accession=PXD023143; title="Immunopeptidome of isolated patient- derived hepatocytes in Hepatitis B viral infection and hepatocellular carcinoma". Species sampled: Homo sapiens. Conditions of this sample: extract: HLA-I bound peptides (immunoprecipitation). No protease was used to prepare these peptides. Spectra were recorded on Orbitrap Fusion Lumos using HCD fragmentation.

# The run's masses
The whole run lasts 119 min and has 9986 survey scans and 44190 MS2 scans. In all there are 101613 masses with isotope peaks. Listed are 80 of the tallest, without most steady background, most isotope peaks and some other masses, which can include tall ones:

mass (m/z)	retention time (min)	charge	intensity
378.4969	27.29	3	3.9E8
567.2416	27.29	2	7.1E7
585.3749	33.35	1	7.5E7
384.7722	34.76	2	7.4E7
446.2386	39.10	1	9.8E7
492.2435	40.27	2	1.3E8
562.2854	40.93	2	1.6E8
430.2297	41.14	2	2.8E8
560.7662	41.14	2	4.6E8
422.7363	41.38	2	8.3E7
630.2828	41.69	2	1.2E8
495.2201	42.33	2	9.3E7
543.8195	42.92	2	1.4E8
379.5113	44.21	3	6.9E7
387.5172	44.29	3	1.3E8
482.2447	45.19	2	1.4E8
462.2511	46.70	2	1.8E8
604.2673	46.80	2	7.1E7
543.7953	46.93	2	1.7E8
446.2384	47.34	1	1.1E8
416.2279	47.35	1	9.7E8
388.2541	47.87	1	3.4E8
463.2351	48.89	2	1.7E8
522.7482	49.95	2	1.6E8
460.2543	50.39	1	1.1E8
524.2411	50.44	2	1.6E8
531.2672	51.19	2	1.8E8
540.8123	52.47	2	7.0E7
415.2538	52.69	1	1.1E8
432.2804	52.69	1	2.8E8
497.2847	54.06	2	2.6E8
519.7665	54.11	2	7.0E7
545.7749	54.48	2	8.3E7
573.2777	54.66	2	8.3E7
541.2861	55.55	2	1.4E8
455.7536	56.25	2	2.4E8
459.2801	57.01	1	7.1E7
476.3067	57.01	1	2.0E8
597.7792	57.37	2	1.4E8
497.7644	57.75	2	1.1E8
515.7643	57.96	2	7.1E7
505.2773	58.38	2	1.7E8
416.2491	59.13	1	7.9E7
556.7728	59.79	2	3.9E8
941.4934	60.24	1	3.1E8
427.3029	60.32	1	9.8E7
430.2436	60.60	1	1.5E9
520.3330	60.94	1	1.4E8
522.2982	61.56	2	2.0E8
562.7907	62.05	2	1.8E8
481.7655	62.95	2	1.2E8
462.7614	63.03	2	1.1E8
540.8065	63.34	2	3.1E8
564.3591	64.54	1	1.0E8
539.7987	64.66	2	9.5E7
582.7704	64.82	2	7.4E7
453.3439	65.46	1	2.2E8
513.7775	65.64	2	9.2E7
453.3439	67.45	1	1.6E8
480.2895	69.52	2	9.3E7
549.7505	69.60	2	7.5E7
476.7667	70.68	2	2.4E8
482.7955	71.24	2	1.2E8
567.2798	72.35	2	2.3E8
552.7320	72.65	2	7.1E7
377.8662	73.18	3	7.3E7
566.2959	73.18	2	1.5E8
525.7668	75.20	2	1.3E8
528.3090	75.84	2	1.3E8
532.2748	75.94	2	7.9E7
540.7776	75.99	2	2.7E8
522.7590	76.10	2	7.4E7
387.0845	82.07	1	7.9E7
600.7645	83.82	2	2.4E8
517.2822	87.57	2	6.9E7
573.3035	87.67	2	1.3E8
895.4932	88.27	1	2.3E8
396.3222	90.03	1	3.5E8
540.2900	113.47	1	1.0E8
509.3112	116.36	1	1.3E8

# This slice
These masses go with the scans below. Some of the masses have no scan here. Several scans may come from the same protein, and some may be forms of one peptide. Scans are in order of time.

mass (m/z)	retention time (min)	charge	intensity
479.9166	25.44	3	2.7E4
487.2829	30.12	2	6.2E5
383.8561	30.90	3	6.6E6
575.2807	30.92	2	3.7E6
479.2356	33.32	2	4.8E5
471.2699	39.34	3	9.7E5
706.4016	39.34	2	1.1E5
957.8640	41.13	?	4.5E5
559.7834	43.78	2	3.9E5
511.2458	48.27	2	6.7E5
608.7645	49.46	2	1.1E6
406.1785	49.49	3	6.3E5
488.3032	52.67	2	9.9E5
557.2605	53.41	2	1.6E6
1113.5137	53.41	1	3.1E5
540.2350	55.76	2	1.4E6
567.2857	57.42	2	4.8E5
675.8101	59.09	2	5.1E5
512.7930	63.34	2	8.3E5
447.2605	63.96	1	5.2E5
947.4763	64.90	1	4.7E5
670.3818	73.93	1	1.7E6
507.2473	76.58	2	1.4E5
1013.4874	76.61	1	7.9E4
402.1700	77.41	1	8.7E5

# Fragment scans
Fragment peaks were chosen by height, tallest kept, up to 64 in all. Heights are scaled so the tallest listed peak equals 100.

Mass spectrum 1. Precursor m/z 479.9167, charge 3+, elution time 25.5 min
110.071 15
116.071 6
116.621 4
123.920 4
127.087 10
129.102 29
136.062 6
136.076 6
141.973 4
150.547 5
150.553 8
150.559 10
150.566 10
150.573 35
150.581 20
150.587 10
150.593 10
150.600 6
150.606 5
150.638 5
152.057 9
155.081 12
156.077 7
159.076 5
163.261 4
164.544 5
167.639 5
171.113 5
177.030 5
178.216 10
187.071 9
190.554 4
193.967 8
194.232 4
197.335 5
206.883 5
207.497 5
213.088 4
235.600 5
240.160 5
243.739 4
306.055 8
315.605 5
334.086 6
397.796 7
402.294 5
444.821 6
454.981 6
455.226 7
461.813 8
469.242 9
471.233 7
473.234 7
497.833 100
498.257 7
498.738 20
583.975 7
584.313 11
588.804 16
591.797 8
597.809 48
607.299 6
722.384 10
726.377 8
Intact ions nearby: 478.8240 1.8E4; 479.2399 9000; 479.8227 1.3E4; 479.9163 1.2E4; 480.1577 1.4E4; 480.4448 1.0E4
Interpreted peaks: nothing assigned
Best candidate: no reliable match

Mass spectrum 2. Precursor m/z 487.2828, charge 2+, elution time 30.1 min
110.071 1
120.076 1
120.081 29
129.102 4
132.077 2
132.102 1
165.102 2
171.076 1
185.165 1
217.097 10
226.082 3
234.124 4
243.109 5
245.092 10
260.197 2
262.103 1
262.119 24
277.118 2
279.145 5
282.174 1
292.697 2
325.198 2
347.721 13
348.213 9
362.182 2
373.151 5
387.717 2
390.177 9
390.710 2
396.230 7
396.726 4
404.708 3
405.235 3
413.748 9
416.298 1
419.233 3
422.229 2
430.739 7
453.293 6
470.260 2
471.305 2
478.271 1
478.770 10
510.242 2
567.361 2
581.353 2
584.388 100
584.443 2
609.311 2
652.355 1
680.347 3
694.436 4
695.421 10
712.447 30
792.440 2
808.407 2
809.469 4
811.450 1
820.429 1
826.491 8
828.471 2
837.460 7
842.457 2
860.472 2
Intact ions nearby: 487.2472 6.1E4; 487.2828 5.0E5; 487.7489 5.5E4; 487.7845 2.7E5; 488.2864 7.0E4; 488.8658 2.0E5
Interpreted peaks: 132.10: y1 +I, 260.20: y2 +K, 416.30: y3 +R, 584.39: y5 +PA, 292.70: y5 2+, 712.45: y6 +Q, 826.49: y7 +N, 413.75: y7 2+, 262.12: b2 +FN, 390.18: b3 +Q, 842.46: b7, 567.36: y5-NH3, 695.42: y6-NH3, 348.21: y6-NH3 2+, 809.47: y7-NH3, 405.24: y7-NH3 2+, 245.09: b2-NH3, 373.15: b3-NH3, 234.12: a2, 362.18: a3, 478.77: precursor-NH3 2+, 243.11: int. NQ, 325.20: int. PAR, 453.29: int. PARK, 120.08: Imm-F
Best candidate: FNQPARKI
Chance of being right: 0.99
Other candidates: n/a
Source protein: Large ribosomal subunit protein eL13 (RPL13, P26373)

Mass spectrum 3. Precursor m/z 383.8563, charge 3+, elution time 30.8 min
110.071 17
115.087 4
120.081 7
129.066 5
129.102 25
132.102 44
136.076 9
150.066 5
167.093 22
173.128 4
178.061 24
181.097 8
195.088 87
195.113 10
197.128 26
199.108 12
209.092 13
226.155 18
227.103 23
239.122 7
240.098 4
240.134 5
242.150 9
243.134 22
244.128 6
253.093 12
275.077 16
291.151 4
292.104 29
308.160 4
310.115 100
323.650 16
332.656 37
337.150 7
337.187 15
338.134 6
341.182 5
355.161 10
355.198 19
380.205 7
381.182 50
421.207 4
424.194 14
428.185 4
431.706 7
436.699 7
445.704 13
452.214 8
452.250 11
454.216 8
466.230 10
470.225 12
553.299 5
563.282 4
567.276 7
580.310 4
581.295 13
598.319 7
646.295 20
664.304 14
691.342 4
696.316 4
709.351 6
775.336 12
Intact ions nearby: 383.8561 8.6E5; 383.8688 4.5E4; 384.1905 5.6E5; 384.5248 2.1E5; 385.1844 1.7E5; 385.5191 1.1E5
Interpreted peaks: 132.10: y1 +L, 195.09: b2 +GH, 310.12: b3 +D, 664.30: b6 +PKE, 332.66: b6 2+, 381.18: b7 2+ +P, 445.70: b8 2+ +E, 242.15: y2-H2O, 243.13: y2-NH3, 292.10: b3-H2O, 646.30: b6-H2O, 323.65: b6-H2O 2+, 436.70: b8-H2O 2+, 167.09: a2, 199.11: int. EP-CO, 209.09: int. EP-H2O, 226.16: int. PK, 227.10: int. EP, 253.09: int. HD, 337.15: int. PEQ-H2O, 337.19: int. PKE-H2O, 341.18: int. DPK, 355.16: int. PEQ, 355.20: int. PKE, 452.25: int. PKEP, 470.23: int. DPKE, 581.30: int. PKEPE, 709.35: int. PKEPEQ, 110.07: Imm-H
Best candidate: GHDPKEPEQL
Chance of being right: 0.99
Other candidates: n/a
Source protein: Heterogeneous nuclear ribonucleoprotein A3 (HNRNPA3, P51991)

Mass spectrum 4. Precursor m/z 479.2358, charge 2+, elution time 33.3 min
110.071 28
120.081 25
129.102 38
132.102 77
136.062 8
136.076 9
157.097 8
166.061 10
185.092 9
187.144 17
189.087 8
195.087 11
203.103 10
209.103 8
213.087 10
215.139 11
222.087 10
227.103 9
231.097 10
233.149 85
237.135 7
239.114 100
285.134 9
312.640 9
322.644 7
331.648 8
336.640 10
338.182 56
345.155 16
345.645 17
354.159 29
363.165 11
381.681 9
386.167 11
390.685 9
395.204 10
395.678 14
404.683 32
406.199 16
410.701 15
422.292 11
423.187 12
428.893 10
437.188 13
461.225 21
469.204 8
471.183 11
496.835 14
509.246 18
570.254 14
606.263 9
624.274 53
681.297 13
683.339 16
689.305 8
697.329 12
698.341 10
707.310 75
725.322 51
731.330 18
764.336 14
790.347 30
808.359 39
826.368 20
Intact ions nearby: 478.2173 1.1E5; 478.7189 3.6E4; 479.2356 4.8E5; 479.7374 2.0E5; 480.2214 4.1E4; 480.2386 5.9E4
Interpreted peaks: 132.10: y1 +L, 233.15: y2 +T, 239.11: b2 +TH, 338.18: b3 +V, 395.20: b4 +G, 509.25: b5 +N, 624.27: b6 +D, 312.64: b6 2+, 725.32: b7 +T, 363.17: b7 2+, 826.37: b8 +T, 215.14: y2-H2O, 606.26: b6-H2O, 707.31: b7-H2O, 354.16: b7-H2O 2+, 808.36: b8-H2O, 404.68: b8-H2O 2+, 697.33: a7, 129.10: int. VG-CO, 157.10: int. VG, 185.09: int. TT-H2O, 203.10: int. TT, 237.14: int. HV, 386.17: int. VGND, 110.07: Imm-H
Best candidate: THVGNDTTL
Chance of being right: 0.99
Other candidates: n/a
Source protein: Copper-transporting ATPase 2 (ATP7B, P35670)

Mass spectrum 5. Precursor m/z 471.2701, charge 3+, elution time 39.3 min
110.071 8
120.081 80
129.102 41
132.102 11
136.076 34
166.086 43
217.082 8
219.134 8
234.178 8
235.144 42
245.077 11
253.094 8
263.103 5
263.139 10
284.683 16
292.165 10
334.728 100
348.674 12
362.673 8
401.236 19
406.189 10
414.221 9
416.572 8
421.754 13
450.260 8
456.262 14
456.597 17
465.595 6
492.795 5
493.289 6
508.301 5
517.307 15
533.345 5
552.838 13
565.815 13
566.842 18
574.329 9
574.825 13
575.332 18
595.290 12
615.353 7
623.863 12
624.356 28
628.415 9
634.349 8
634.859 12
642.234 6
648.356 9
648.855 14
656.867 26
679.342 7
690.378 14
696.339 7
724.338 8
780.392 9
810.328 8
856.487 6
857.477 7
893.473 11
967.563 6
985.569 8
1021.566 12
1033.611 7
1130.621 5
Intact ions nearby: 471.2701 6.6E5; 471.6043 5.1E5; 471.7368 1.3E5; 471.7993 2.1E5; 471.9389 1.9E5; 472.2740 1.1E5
Interpreted peaks: 166.09: y1 +F, 679.34: y6, 780.39: y7 +T, 893.47: y8 +L, 1021.57: y9 +K, 575.33: y10 2+ +K, 656.87: y11 2+ +Y, 263.14: b2 +VY, 1033.61: b9, 517.31: b9 2+, 566.84: b10 2+ +V, 623.86: b11 2+ +N, 263.10: y2-NH3, 648.36: y11-NH3 2+, 508.30: b9-H2O 2+, 615.35: b11-NH3 2+, 235.14: a2, 465.60: precursor-NH3 3+, 292.17: int. YK, 533.35: int. YKKL, 120.08: Imm-F, 136.08: Imm-Y, 648.86: y11-NH3 2+ 13C
Best candidate: VYKKLTGKDVNF
Chance of being right: 0.99
Other candidates: n/a
Source protein: Small ribosomal subunit protein eS7 (RPS7, P62081)

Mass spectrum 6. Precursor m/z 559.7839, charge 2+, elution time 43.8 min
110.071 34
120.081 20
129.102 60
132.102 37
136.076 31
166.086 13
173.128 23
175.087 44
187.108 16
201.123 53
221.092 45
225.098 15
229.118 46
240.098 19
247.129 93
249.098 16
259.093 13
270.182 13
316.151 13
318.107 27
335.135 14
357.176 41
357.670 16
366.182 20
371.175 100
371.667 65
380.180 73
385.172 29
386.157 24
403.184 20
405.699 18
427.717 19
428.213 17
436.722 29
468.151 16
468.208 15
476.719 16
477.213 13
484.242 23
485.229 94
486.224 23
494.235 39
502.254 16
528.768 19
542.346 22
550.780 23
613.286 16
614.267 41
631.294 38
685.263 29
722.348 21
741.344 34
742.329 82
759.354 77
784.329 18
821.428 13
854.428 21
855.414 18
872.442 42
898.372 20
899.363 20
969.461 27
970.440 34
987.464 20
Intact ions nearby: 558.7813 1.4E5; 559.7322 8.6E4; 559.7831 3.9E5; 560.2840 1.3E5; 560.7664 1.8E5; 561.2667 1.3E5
Interpreted peaks: 132.10: y1 +L, 247.13: y2 +D, 403.18: b3 +QHH, 502.25: b4 +V, 631.29: b5 +E, 316.15: b5 2+, 759.35: b6 +Q, 380.18: b6 2+, 872.44: b7 +L, 436.72: b7 2+, 987.46: b8 +D, 494.24: b8 2+, 229.12: y2-H2O, 249.10: b2-NH3, 385.17: b3-H2O, 386.16: b3-NH3, 484.24: b4-H2O, 485.23: b4-NH3, 613.29: b5-H2O, 614.27: b5-NH3, 741.34: b6-H2O, 742.33: b6-NH3, 371.18: b6-H2O 2+, 371.67: b6-NH3 2+, 854.43: b7-H2O, 855.41: b7-NH3, 427.72: b7-H2O 2+, 428.21: b7-NH3 2+, 969.46: b8-H2O, 970.44: b8-NH3, 550.78: precursor-H2O 2+, 357.18: int. VEQ, 110.07: Imm-H
Best candidate: QHHVEQLDL
Chance of being right: 0.99
Other candidates: n/a
Source protein: ATP-binding cassette sub-family F member 3 (ABCF3, Q9NUQ8)

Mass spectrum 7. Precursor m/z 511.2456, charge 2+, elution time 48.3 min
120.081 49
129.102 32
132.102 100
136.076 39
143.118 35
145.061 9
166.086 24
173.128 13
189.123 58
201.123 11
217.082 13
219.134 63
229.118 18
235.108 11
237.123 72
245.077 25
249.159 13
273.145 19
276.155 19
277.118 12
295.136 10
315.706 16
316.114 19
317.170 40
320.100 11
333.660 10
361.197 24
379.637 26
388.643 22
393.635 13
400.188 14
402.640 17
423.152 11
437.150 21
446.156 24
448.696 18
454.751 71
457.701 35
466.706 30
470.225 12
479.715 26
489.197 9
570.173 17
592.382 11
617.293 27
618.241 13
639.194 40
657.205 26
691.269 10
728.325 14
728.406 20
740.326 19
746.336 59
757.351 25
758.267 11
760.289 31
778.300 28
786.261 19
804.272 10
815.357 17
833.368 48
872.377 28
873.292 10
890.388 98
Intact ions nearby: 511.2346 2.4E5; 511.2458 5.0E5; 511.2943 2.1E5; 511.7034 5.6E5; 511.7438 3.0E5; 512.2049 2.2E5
Interpreted peaks: 132.10: y1 +I, 189.12: y2 +G, 276.16: y3 +S, 470.23: b4, 617.29: b5 +F, 746.34: b6 +E, 833.37: b7 +S, 890.39: b8 +G, 728.33: b6-H2O, 815.36: b7-H2O, 872.38: b8-H2O, 489.20: int. PDEF, 618.24: int. PDEFE, 120.08: Imm-F
Best candidate: KPDEFESGI
Chance of being right: 0.95
Other candidates: n/a
Source protein: Small ribosomal subunit protein eS7 (RPS7, P62081)

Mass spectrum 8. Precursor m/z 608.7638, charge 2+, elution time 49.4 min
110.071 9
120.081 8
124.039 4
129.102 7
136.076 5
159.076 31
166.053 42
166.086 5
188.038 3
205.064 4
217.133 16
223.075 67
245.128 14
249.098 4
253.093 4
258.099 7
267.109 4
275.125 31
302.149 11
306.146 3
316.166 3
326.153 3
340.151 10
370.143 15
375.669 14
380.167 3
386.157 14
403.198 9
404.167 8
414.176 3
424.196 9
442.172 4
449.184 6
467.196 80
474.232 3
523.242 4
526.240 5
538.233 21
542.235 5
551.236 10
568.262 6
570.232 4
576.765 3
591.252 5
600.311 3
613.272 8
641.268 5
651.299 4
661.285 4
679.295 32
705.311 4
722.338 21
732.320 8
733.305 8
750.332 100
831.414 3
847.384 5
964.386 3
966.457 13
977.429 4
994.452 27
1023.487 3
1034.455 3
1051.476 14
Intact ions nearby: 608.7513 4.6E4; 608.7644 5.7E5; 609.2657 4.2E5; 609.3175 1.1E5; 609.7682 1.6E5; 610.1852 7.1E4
Interpreted peaks: 166.05: y1 +M[+15.9949], 223.08: y2 +G, 370.14: y3 +F, 467.20: y4 +P, 538.23: y5 +A, 275.13: b2 +HH, 404.17: b3 +E, 551.24: b4 +F, 679.30: b5 +Q, 340.15: b5 2+, 750.33: b6 +A, 375.67: b6 2+, 847.38: b7 +P, 424.20: b7 2+, 994.45: b8 +F, 1051.48: b9 +G, 526.24: b9 2+, 159.08: y2-CH4SO, 205.06: y2-H2O, 306.15: y3-CH4SO, 403.20: y4-CH4SO, 449.18: y4-H2O, 474.23: y5-CH4SO, 386.16: b3-H2O, 661.29: b5-H2O, 732.32: b6-H2O, 733.31: b6-NH3, 977.43: b8-NH3, 1034.46: b9-NH3, 523.24: a4, 651.30: a5, 722.34: a6, 966.46: a8, 576.77: precursor-CH4SO 2+, 217.13: int. PF-CO, 245.13: int. PF, 249.10: int. HE-H2O, 267.11: int. HE, 302.15: int. PFG, 316.17: int. APF, 414.18: int. HEF, 542.24: int. HEFQ, 110.07: Imm-H, 120.08: Imm-F
Best candidate: HHEFQAPFGM[+15.9949]
Chance of being right: 0.99
Other candidates: n/a
Source protein: Methylsterol monooxygenase 1 (MSMO1, Q15800)

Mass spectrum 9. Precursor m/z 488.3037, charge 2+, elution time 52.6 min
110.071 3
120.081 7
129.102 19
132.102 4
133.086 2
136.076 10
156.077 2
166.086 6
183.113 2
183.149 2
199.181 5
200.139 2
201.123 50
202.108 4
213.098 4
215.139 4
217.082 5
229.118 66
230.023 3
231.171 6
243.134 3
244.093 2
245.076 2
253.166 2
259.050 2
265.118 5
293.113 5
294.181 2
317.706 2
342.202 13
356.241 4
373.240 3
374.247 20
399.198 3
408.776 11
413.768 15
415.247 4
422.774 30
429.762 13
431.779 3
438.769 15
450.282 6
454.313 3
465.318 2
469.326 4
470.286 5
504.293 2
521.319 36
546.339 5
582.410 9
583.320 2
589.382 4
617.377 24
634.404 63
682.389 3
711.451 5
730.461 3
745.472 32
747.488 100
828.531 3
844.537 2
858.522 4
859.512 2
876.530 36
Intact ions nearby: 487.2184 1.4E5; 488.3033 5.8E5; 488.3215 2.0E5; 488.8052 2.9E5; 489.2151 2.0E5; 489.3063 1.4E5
Interpreted peaks: 166.09: y1 +F, 294.18: y2 +K, 450.28: y3 +R, 521.32: y4 +A, 634.40: y5 +L, 317.71: y5 2+, 747.49: y6 +L, 374.25: y6 2+, 876.53: y7 +E, 438.77: y7 2+, 229.12: b2 +VE, 342.20: b3 +L, 504.29: y4-NH3, 617.38: y5-NH3, 730.46: y6-NH3, 858.52: y7-H2O, 859.51: y7-NH3, 429.76: y7-H2O 2+, 201.12: a2, 215.14: int. EL-CO, 243.13: int. EL, 356.24: int. ARK, 454.31: int. LLAR, 469.33: int. LARK, 120.08: Imm-F
Best candidate: VELLARKF
Chance of being right: 0.99
Other candidates: n/a
Source protein: ATP-binding cassette sub-family F member 3 (ABCF3, Q9NUQ8)

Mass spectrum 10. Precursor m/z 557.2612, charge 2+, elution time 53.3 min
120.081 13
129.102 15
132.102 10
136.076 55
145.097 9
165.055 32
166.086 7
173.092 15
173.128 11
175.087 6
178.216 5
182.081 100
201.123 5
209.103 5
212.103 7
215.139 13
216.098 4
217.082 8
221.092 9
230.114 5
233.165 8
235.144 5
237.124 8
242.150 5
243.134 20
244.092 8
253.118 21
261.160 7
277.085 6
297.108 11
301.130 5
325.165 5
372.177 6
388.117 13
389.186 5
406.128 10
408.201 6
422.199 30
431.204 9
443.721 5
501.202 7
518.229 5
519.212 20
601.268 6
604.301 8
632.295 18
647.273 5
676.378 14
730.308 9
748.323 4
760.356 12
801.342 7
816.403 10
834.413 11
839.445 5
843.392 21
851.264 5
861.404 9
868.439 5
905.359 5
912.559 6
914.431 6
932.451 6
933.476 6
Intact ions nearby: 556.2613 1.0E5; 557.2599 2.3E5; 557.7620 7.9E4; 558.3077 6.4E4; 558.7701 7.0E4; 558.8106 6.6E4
Interpreted peaks: 182.08: y1 +Y, 253.12: y2 +A, 243.13: b2 +IE, 372.18: b3 +E, 519.21: b4 +M[+15.9949], 632.30: b5 +L, 760.36: b6 +Q, 861.40: b7 +T, 501.20: b4-H2O, 843.39: b7-H2O, 868.44: b8-CH4SO, 914.43: b8-H2O, 215.14: a2, 604.30: a5, 145.10: int. TA-CO, 173.09: int. TA, 212.10: int. QT-H2O, 230.11: int. QT, 242.15: int. LQ, 277.09: int. EM[+15.9949], 388.12: int. EEM[+15.9949]-H2O, 389.19: int. M[+15.9949]LQ, 406.13: int. EEM[+15.9949], 518.23: int. EM[+15.9949]LQ, 136.08: Imm-Y
Best candidate: IEEM[+15.9949]LQTAY
Chance of being right: 0.99
Other candidates: n/a
Source protein: General transcription factor IIH subunit 1 (GTF2H1, P32780)

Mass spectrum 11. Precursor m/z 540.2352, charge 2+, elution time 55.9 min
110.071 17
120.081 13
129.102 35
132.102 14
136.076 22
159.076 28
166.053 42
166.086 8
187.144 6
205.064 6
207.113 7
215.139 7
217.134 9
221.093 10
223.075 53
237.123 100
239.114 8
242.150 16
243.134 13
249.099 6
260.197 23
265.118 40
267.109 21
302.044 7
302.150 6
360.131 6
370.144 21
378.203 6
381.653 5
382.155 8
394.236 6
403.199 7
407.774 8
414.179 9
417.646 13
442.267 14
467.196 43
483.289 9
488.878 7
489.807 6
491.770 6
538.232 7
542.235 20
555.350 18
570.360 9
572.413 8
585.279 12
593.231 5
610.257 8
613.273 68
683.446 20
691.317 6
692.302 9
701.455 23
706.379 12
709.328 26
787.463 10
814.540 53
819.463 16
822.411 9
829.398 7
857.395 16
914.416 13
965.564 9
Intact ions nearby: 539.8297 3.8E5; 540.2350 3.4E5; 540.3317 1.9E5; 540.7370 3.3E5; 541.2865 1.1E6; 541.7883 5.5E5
Relative to scan 8, the neutral mass is about 137.06 Da lighter. The peaks in common include scan 8's y1, y2, y3, y4 and y5. Moved by the same mass: scan 8's b3 to 267.11 (b2 here), b4 to 414.18 (b3 here), b5 to 542.24 (b4 here), b6 to 613.27 (b5 here), b8 to 857.40 (b7 here).
Interpreted peaks: 166.05: y1 +M[+15.9949], 223.08: y2 +G, 370.14: y3 +F, 467.20: y4 +P, 538.23: y5 +A, 267.11: b2 +HE, 414.18: b3 +F, 542.24: b4 +Q, 613.27: b5 +A, 857.40: b7 +PF, 914.42: b8 +G, 159.08: y2-CH4SO, 205.06: y2-H2O, 403.20: y4-CH4SO, 249.10: b2-H2O, 239.11: a2, 585.28: a5, 829.40: a7, 302.15: int. PFG, 110.07: Imm-H, 120.08: Imm-F
Best candidate: HEFQAPFGM[+15.9949]
Chance of being right: 0.99
Other candidates: n/a
Source protein: Methylsterol monooxygenase 1 (MSMO1, Q15800)

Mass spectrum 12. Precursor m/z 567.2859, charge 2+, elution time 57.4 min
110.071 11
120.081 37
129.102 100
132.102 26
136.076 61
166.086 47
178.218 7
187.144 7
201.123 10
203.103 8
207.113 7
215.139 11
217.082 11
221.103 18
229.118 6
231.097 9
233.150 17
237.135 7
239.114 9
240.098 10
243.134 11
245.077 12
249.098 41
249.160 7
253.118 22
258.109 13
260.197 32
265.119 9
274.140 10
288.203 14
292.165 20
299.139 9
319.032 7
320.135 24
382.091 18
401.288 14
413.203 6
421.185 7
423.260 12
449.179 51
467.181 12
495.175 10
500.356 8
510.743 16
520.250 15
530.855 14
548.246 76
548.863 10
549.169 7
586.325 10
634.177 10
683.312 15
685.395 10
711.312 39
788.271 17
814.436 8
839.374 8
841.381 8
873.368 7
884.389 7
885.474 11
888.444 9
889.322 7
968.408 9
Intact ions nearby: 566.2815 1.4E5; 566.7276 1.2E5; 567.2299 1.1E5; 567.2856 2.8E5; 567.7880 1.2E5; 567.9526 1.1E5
Interpreted peaks: 132.10: y1 +L, 260.20: y2 +K, 423.26: y3 +Y, 586.33: y4 +Y, 685.40: y5 +V, 814.44: y6 +E, 885.47: y7 +A, 249.10: b2 +[-17.0265]-QH, 320.14: b3 +A, 449.18: b4 +E, 548.25: b5 +V, 711.31: b6 +Y, 221.10: a2, 421.19: a4, 520.25: a5, 683.31: a6, 110.07: Imm-H, 136.08: Imm-Y
Best candidate: [-17.0265]-QHAEVYYKL
Chance of being right: 0.99
Other candidates: n/a
Source protein: Protein PBDC1 (PBDC1, Q9BVG4)

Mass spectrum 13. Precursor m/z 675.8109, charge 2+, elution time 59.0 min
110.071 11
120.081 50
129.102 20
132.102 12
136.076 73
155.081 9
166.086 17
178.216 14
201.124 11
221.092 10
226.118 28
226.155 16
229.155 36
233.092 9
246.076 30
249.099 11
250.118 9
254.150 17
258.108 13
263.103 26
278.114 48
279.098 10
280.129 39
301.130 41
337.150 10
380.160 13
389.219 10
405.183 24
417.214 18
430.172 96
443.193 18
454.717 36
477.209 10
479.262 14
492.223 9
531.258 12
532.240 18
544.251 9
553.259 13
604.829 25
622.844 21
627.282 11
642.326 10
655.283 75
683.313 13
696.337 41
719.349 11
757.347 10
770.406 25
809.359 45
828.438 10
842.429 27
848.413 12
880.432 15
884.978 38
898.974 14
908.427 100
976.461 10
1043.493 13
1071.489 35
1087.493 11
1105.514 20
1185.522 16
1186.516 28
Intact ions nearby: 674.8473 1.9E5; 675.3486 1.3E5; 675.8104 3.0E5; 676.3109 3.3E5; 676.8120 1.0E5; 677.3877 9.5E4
Interpreted peaks: 166.09: y1 +F, 280.13: y2 +N, 443.19: y3 +Y, 696.34: y6 +PGV, 301.13: b2 +YH, 430.17: b3 +E, 655.28: b5 +PQ, 809.36: b7 +PG, 405.18: b7 2+, 908.43: b8 +V, 454.72: b8 2+, 1071.49: b9 +Y, 1185.52: b10 +N, 263.10: y2-NH3, 880.43: a8, 1043.49: a9, 155.08: int. PG, 226.12: int. PQ, 250.12: int. YN-CO, 254.15: int. PGV, 278.11: int. YN, 417.21: int. PGVY, 479.26: int. PQPGV, 492.22: int. HEPQ, 531.26: int. PGVYN, 642.33: int. PQPGVY, 110.07: Imm-H, 120.08: Imm-F, 136.08: Imm-Y
Best candidate: YHEPQPGVYNF
Chance of being right: 0.99
Other candidates: n/a
Source protein: Beta-galactosidase-1-like protein (GLB1L, Q6UWU2)

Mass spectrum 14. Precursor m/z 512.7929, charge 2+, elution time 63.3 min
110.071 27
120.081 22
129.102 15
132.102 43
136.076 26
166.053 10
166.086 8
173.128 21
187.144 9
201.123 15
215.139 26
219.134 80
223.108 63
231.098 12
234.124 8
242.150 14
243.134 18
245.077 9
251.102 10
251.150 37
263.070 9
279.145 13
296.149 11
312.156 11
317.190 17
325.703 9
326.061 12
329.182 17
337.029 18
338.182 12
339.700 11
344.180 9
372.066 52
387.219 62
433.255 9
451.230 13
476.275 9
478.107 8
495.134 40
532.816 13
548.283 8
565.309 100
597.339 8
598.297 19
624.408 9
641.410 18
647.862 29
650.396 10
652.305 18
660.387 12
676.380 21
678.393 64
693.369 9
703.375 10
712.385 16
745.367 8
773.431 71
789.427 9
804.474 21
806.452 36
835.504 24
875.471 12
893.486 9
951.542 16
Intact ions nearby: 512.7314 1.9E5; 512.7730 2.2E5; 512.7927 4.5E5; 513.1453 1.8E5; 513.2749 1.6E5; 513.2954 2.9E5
Interpreted peaks: 132.10: y1 +L, 219.13: y2 +S, 251.15: b2 +LH, 338.18: b3 +S, 565.31: b5 +LN, 678.39: b6 +I, 339.70: b6 2+, 806.45: b7 +Q, 893.49: b8 +S, 201.12: y2-H2O, 329.18: y3-H2O, 433.26: b4-H2O, 548.28: b5-NH3, 660.39: b6-H2O, 789.43: b7-NH3, 875.47: b8-H2O, 650.40: a6, 110.07: Imm-H
Best candidate: LHSLNIQSL
Chance of being right: 0.99
Other candidates: n/a
Source protein: Acyl-CoA dehydrogenase family member 11 (ACAD11, Q709F0)

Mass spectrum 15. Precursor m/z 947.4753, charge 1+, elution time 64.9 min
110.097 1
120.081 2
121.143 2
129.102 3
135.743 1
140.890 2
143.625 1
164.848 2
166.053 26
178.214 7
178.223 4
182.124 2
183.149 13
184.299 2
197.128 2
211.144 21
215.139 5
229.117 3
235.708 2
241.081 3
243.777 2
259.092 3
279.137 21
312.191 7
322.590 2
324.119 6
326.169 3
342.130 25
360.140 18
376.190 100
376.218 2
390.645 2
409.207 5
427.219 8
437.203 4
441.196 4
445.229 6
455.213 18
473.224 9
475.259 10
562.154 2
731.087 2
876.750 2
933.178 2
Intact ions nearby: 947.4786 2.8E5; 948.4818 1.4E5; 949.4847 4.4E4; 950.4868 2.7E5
Interpreted peaks: 166.05: y1 +M[+15.9949], 279.14: y2 +L, 376.19: y3 +P, 475.26: y4 +V, 259.09: b2 +EE, 360.14: b3 +T, 473.22: b4 +I, 215.14: y2-CH4SO, 312.19: y3-CH4SO, 455.21: b4-H2O, 445.23: a4, 183.15: int. PL-CO, 197.13: int. VP, 211.14: int. PL
Best candidate: EETIVPLM[+15.9949]
Chance of being right: 0.99
Other candidates: n/a
Source protein: Centrosome-associated protein 350 (CEP350, Q5VT06)

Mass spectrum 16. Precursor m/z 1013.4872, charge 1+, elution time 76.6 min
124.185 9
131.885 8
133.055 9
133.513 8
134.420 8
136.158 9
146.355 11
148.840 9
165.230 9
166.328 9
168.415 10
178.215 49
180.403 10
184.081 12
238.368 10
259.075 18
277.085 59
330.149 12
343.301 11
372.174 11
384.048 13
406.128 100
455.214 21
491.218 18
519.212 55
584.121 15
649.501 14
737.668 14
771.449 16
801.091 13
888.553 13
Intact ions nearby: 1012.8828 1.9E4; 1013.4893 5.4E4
Interpreted peaks: 277.09: b2 +M[+15.9949]E, 406.13: b3 +E, 519.21: b4 +L, 455.21: b4-CH4SO, 491.22: a4, 372.17: int. EEL
Best candidate: M[+15.9949]EELISIY
Chance of being right: 0.90
Other candidates: n/a
Source protein: Acyl-CoA dehydrogenase family member 11 (ACAD11, Q709F0)

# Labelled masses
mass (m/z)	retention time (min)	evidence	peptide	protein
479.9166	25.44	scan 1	unknown	-
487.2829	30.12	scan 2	FNQPARKI	RPL13
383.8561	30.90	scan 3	GHDPKEPEQL	HNRNPA3
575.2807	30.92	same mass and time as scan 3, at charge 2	GHDPKEPEQL	HNRNPA3
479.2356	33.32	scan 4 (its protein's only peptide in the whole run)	THVGNDTTL	ATP7B (rests on one peptide)
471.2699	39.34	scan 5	VYKKLTGKDVNF	RPS7
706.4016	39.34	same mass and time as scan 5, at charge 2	VYKKLTGKDVNF	RPS7
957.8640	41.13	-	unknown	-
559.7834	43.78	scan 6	QHHVEQLDL	ABCF3
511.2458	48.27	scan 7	KPDEFESGI	RPS7
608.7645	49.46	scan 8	HHEFQAPFGM[+15.9949]	MSMO1
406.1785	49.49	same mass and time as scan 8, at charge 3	HHEFQAPFGM[+15.9949]	MSMO1
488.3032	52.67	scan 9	VELLARKF	ABCF3
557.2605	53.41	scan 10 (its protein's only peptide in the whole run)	IEEM[+15.9949]LQTAY	GTF2H1 (rests on one peptide)
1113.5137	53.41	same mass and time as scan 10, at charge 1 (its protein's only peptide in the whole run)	IEEM[+15.9949]LQTAY	GTF2H1 (rests on one peptide)
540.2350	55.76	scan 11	HEFQAPFGM[+15.9949]	MSMO1
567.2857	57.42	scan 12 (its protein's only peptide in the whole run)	[-17.0265]-QHAEVYYKL	PBDC1 (rests on one peptide)
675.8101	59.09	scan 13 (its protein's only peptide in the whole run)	YHEPQPGVYNF	GLB1L (rests on one peptide)
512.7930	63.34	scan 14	LHSLNIQSL	ACAD11
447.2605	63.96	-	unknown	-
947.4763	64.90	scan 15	EETIVPLM[+15.9949]	CEP350
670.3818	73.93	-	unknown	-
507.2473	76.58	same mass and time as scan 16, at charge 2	M[+15.9949]EELISIY	ACAD11
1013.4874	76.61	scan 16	M[+15.9949]EELISIY	ACAD11
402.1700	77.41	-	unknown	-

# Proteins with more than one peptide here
- Scans 5 and 7: 2 peptides of Small ribosomal subunit protein eS7 (RPS7, P62081). These scans cover residues 15-23 and 176-187 of its 194 residues.
- Scans 6 and 9: 2 peptides of ATP-binding cassette sub-family F member 3 (ABCF3, Q9NUQ8). These scans cover residues 562-570 and 575-582 of its 709 residues.
- Scans 8 and 11: 2 peptides of Methylsterol monooxygenase 1 (MSMO1, Q15800). These scans cover residues 173-182 of its 293 residues.
- Scans 14 and 16: 2 peptides of Acyl-CoA dehydrogenase family member 11 (ACAD11, Q709F0). These scans cover residues 156-164 and 285-292 of its 780 residues.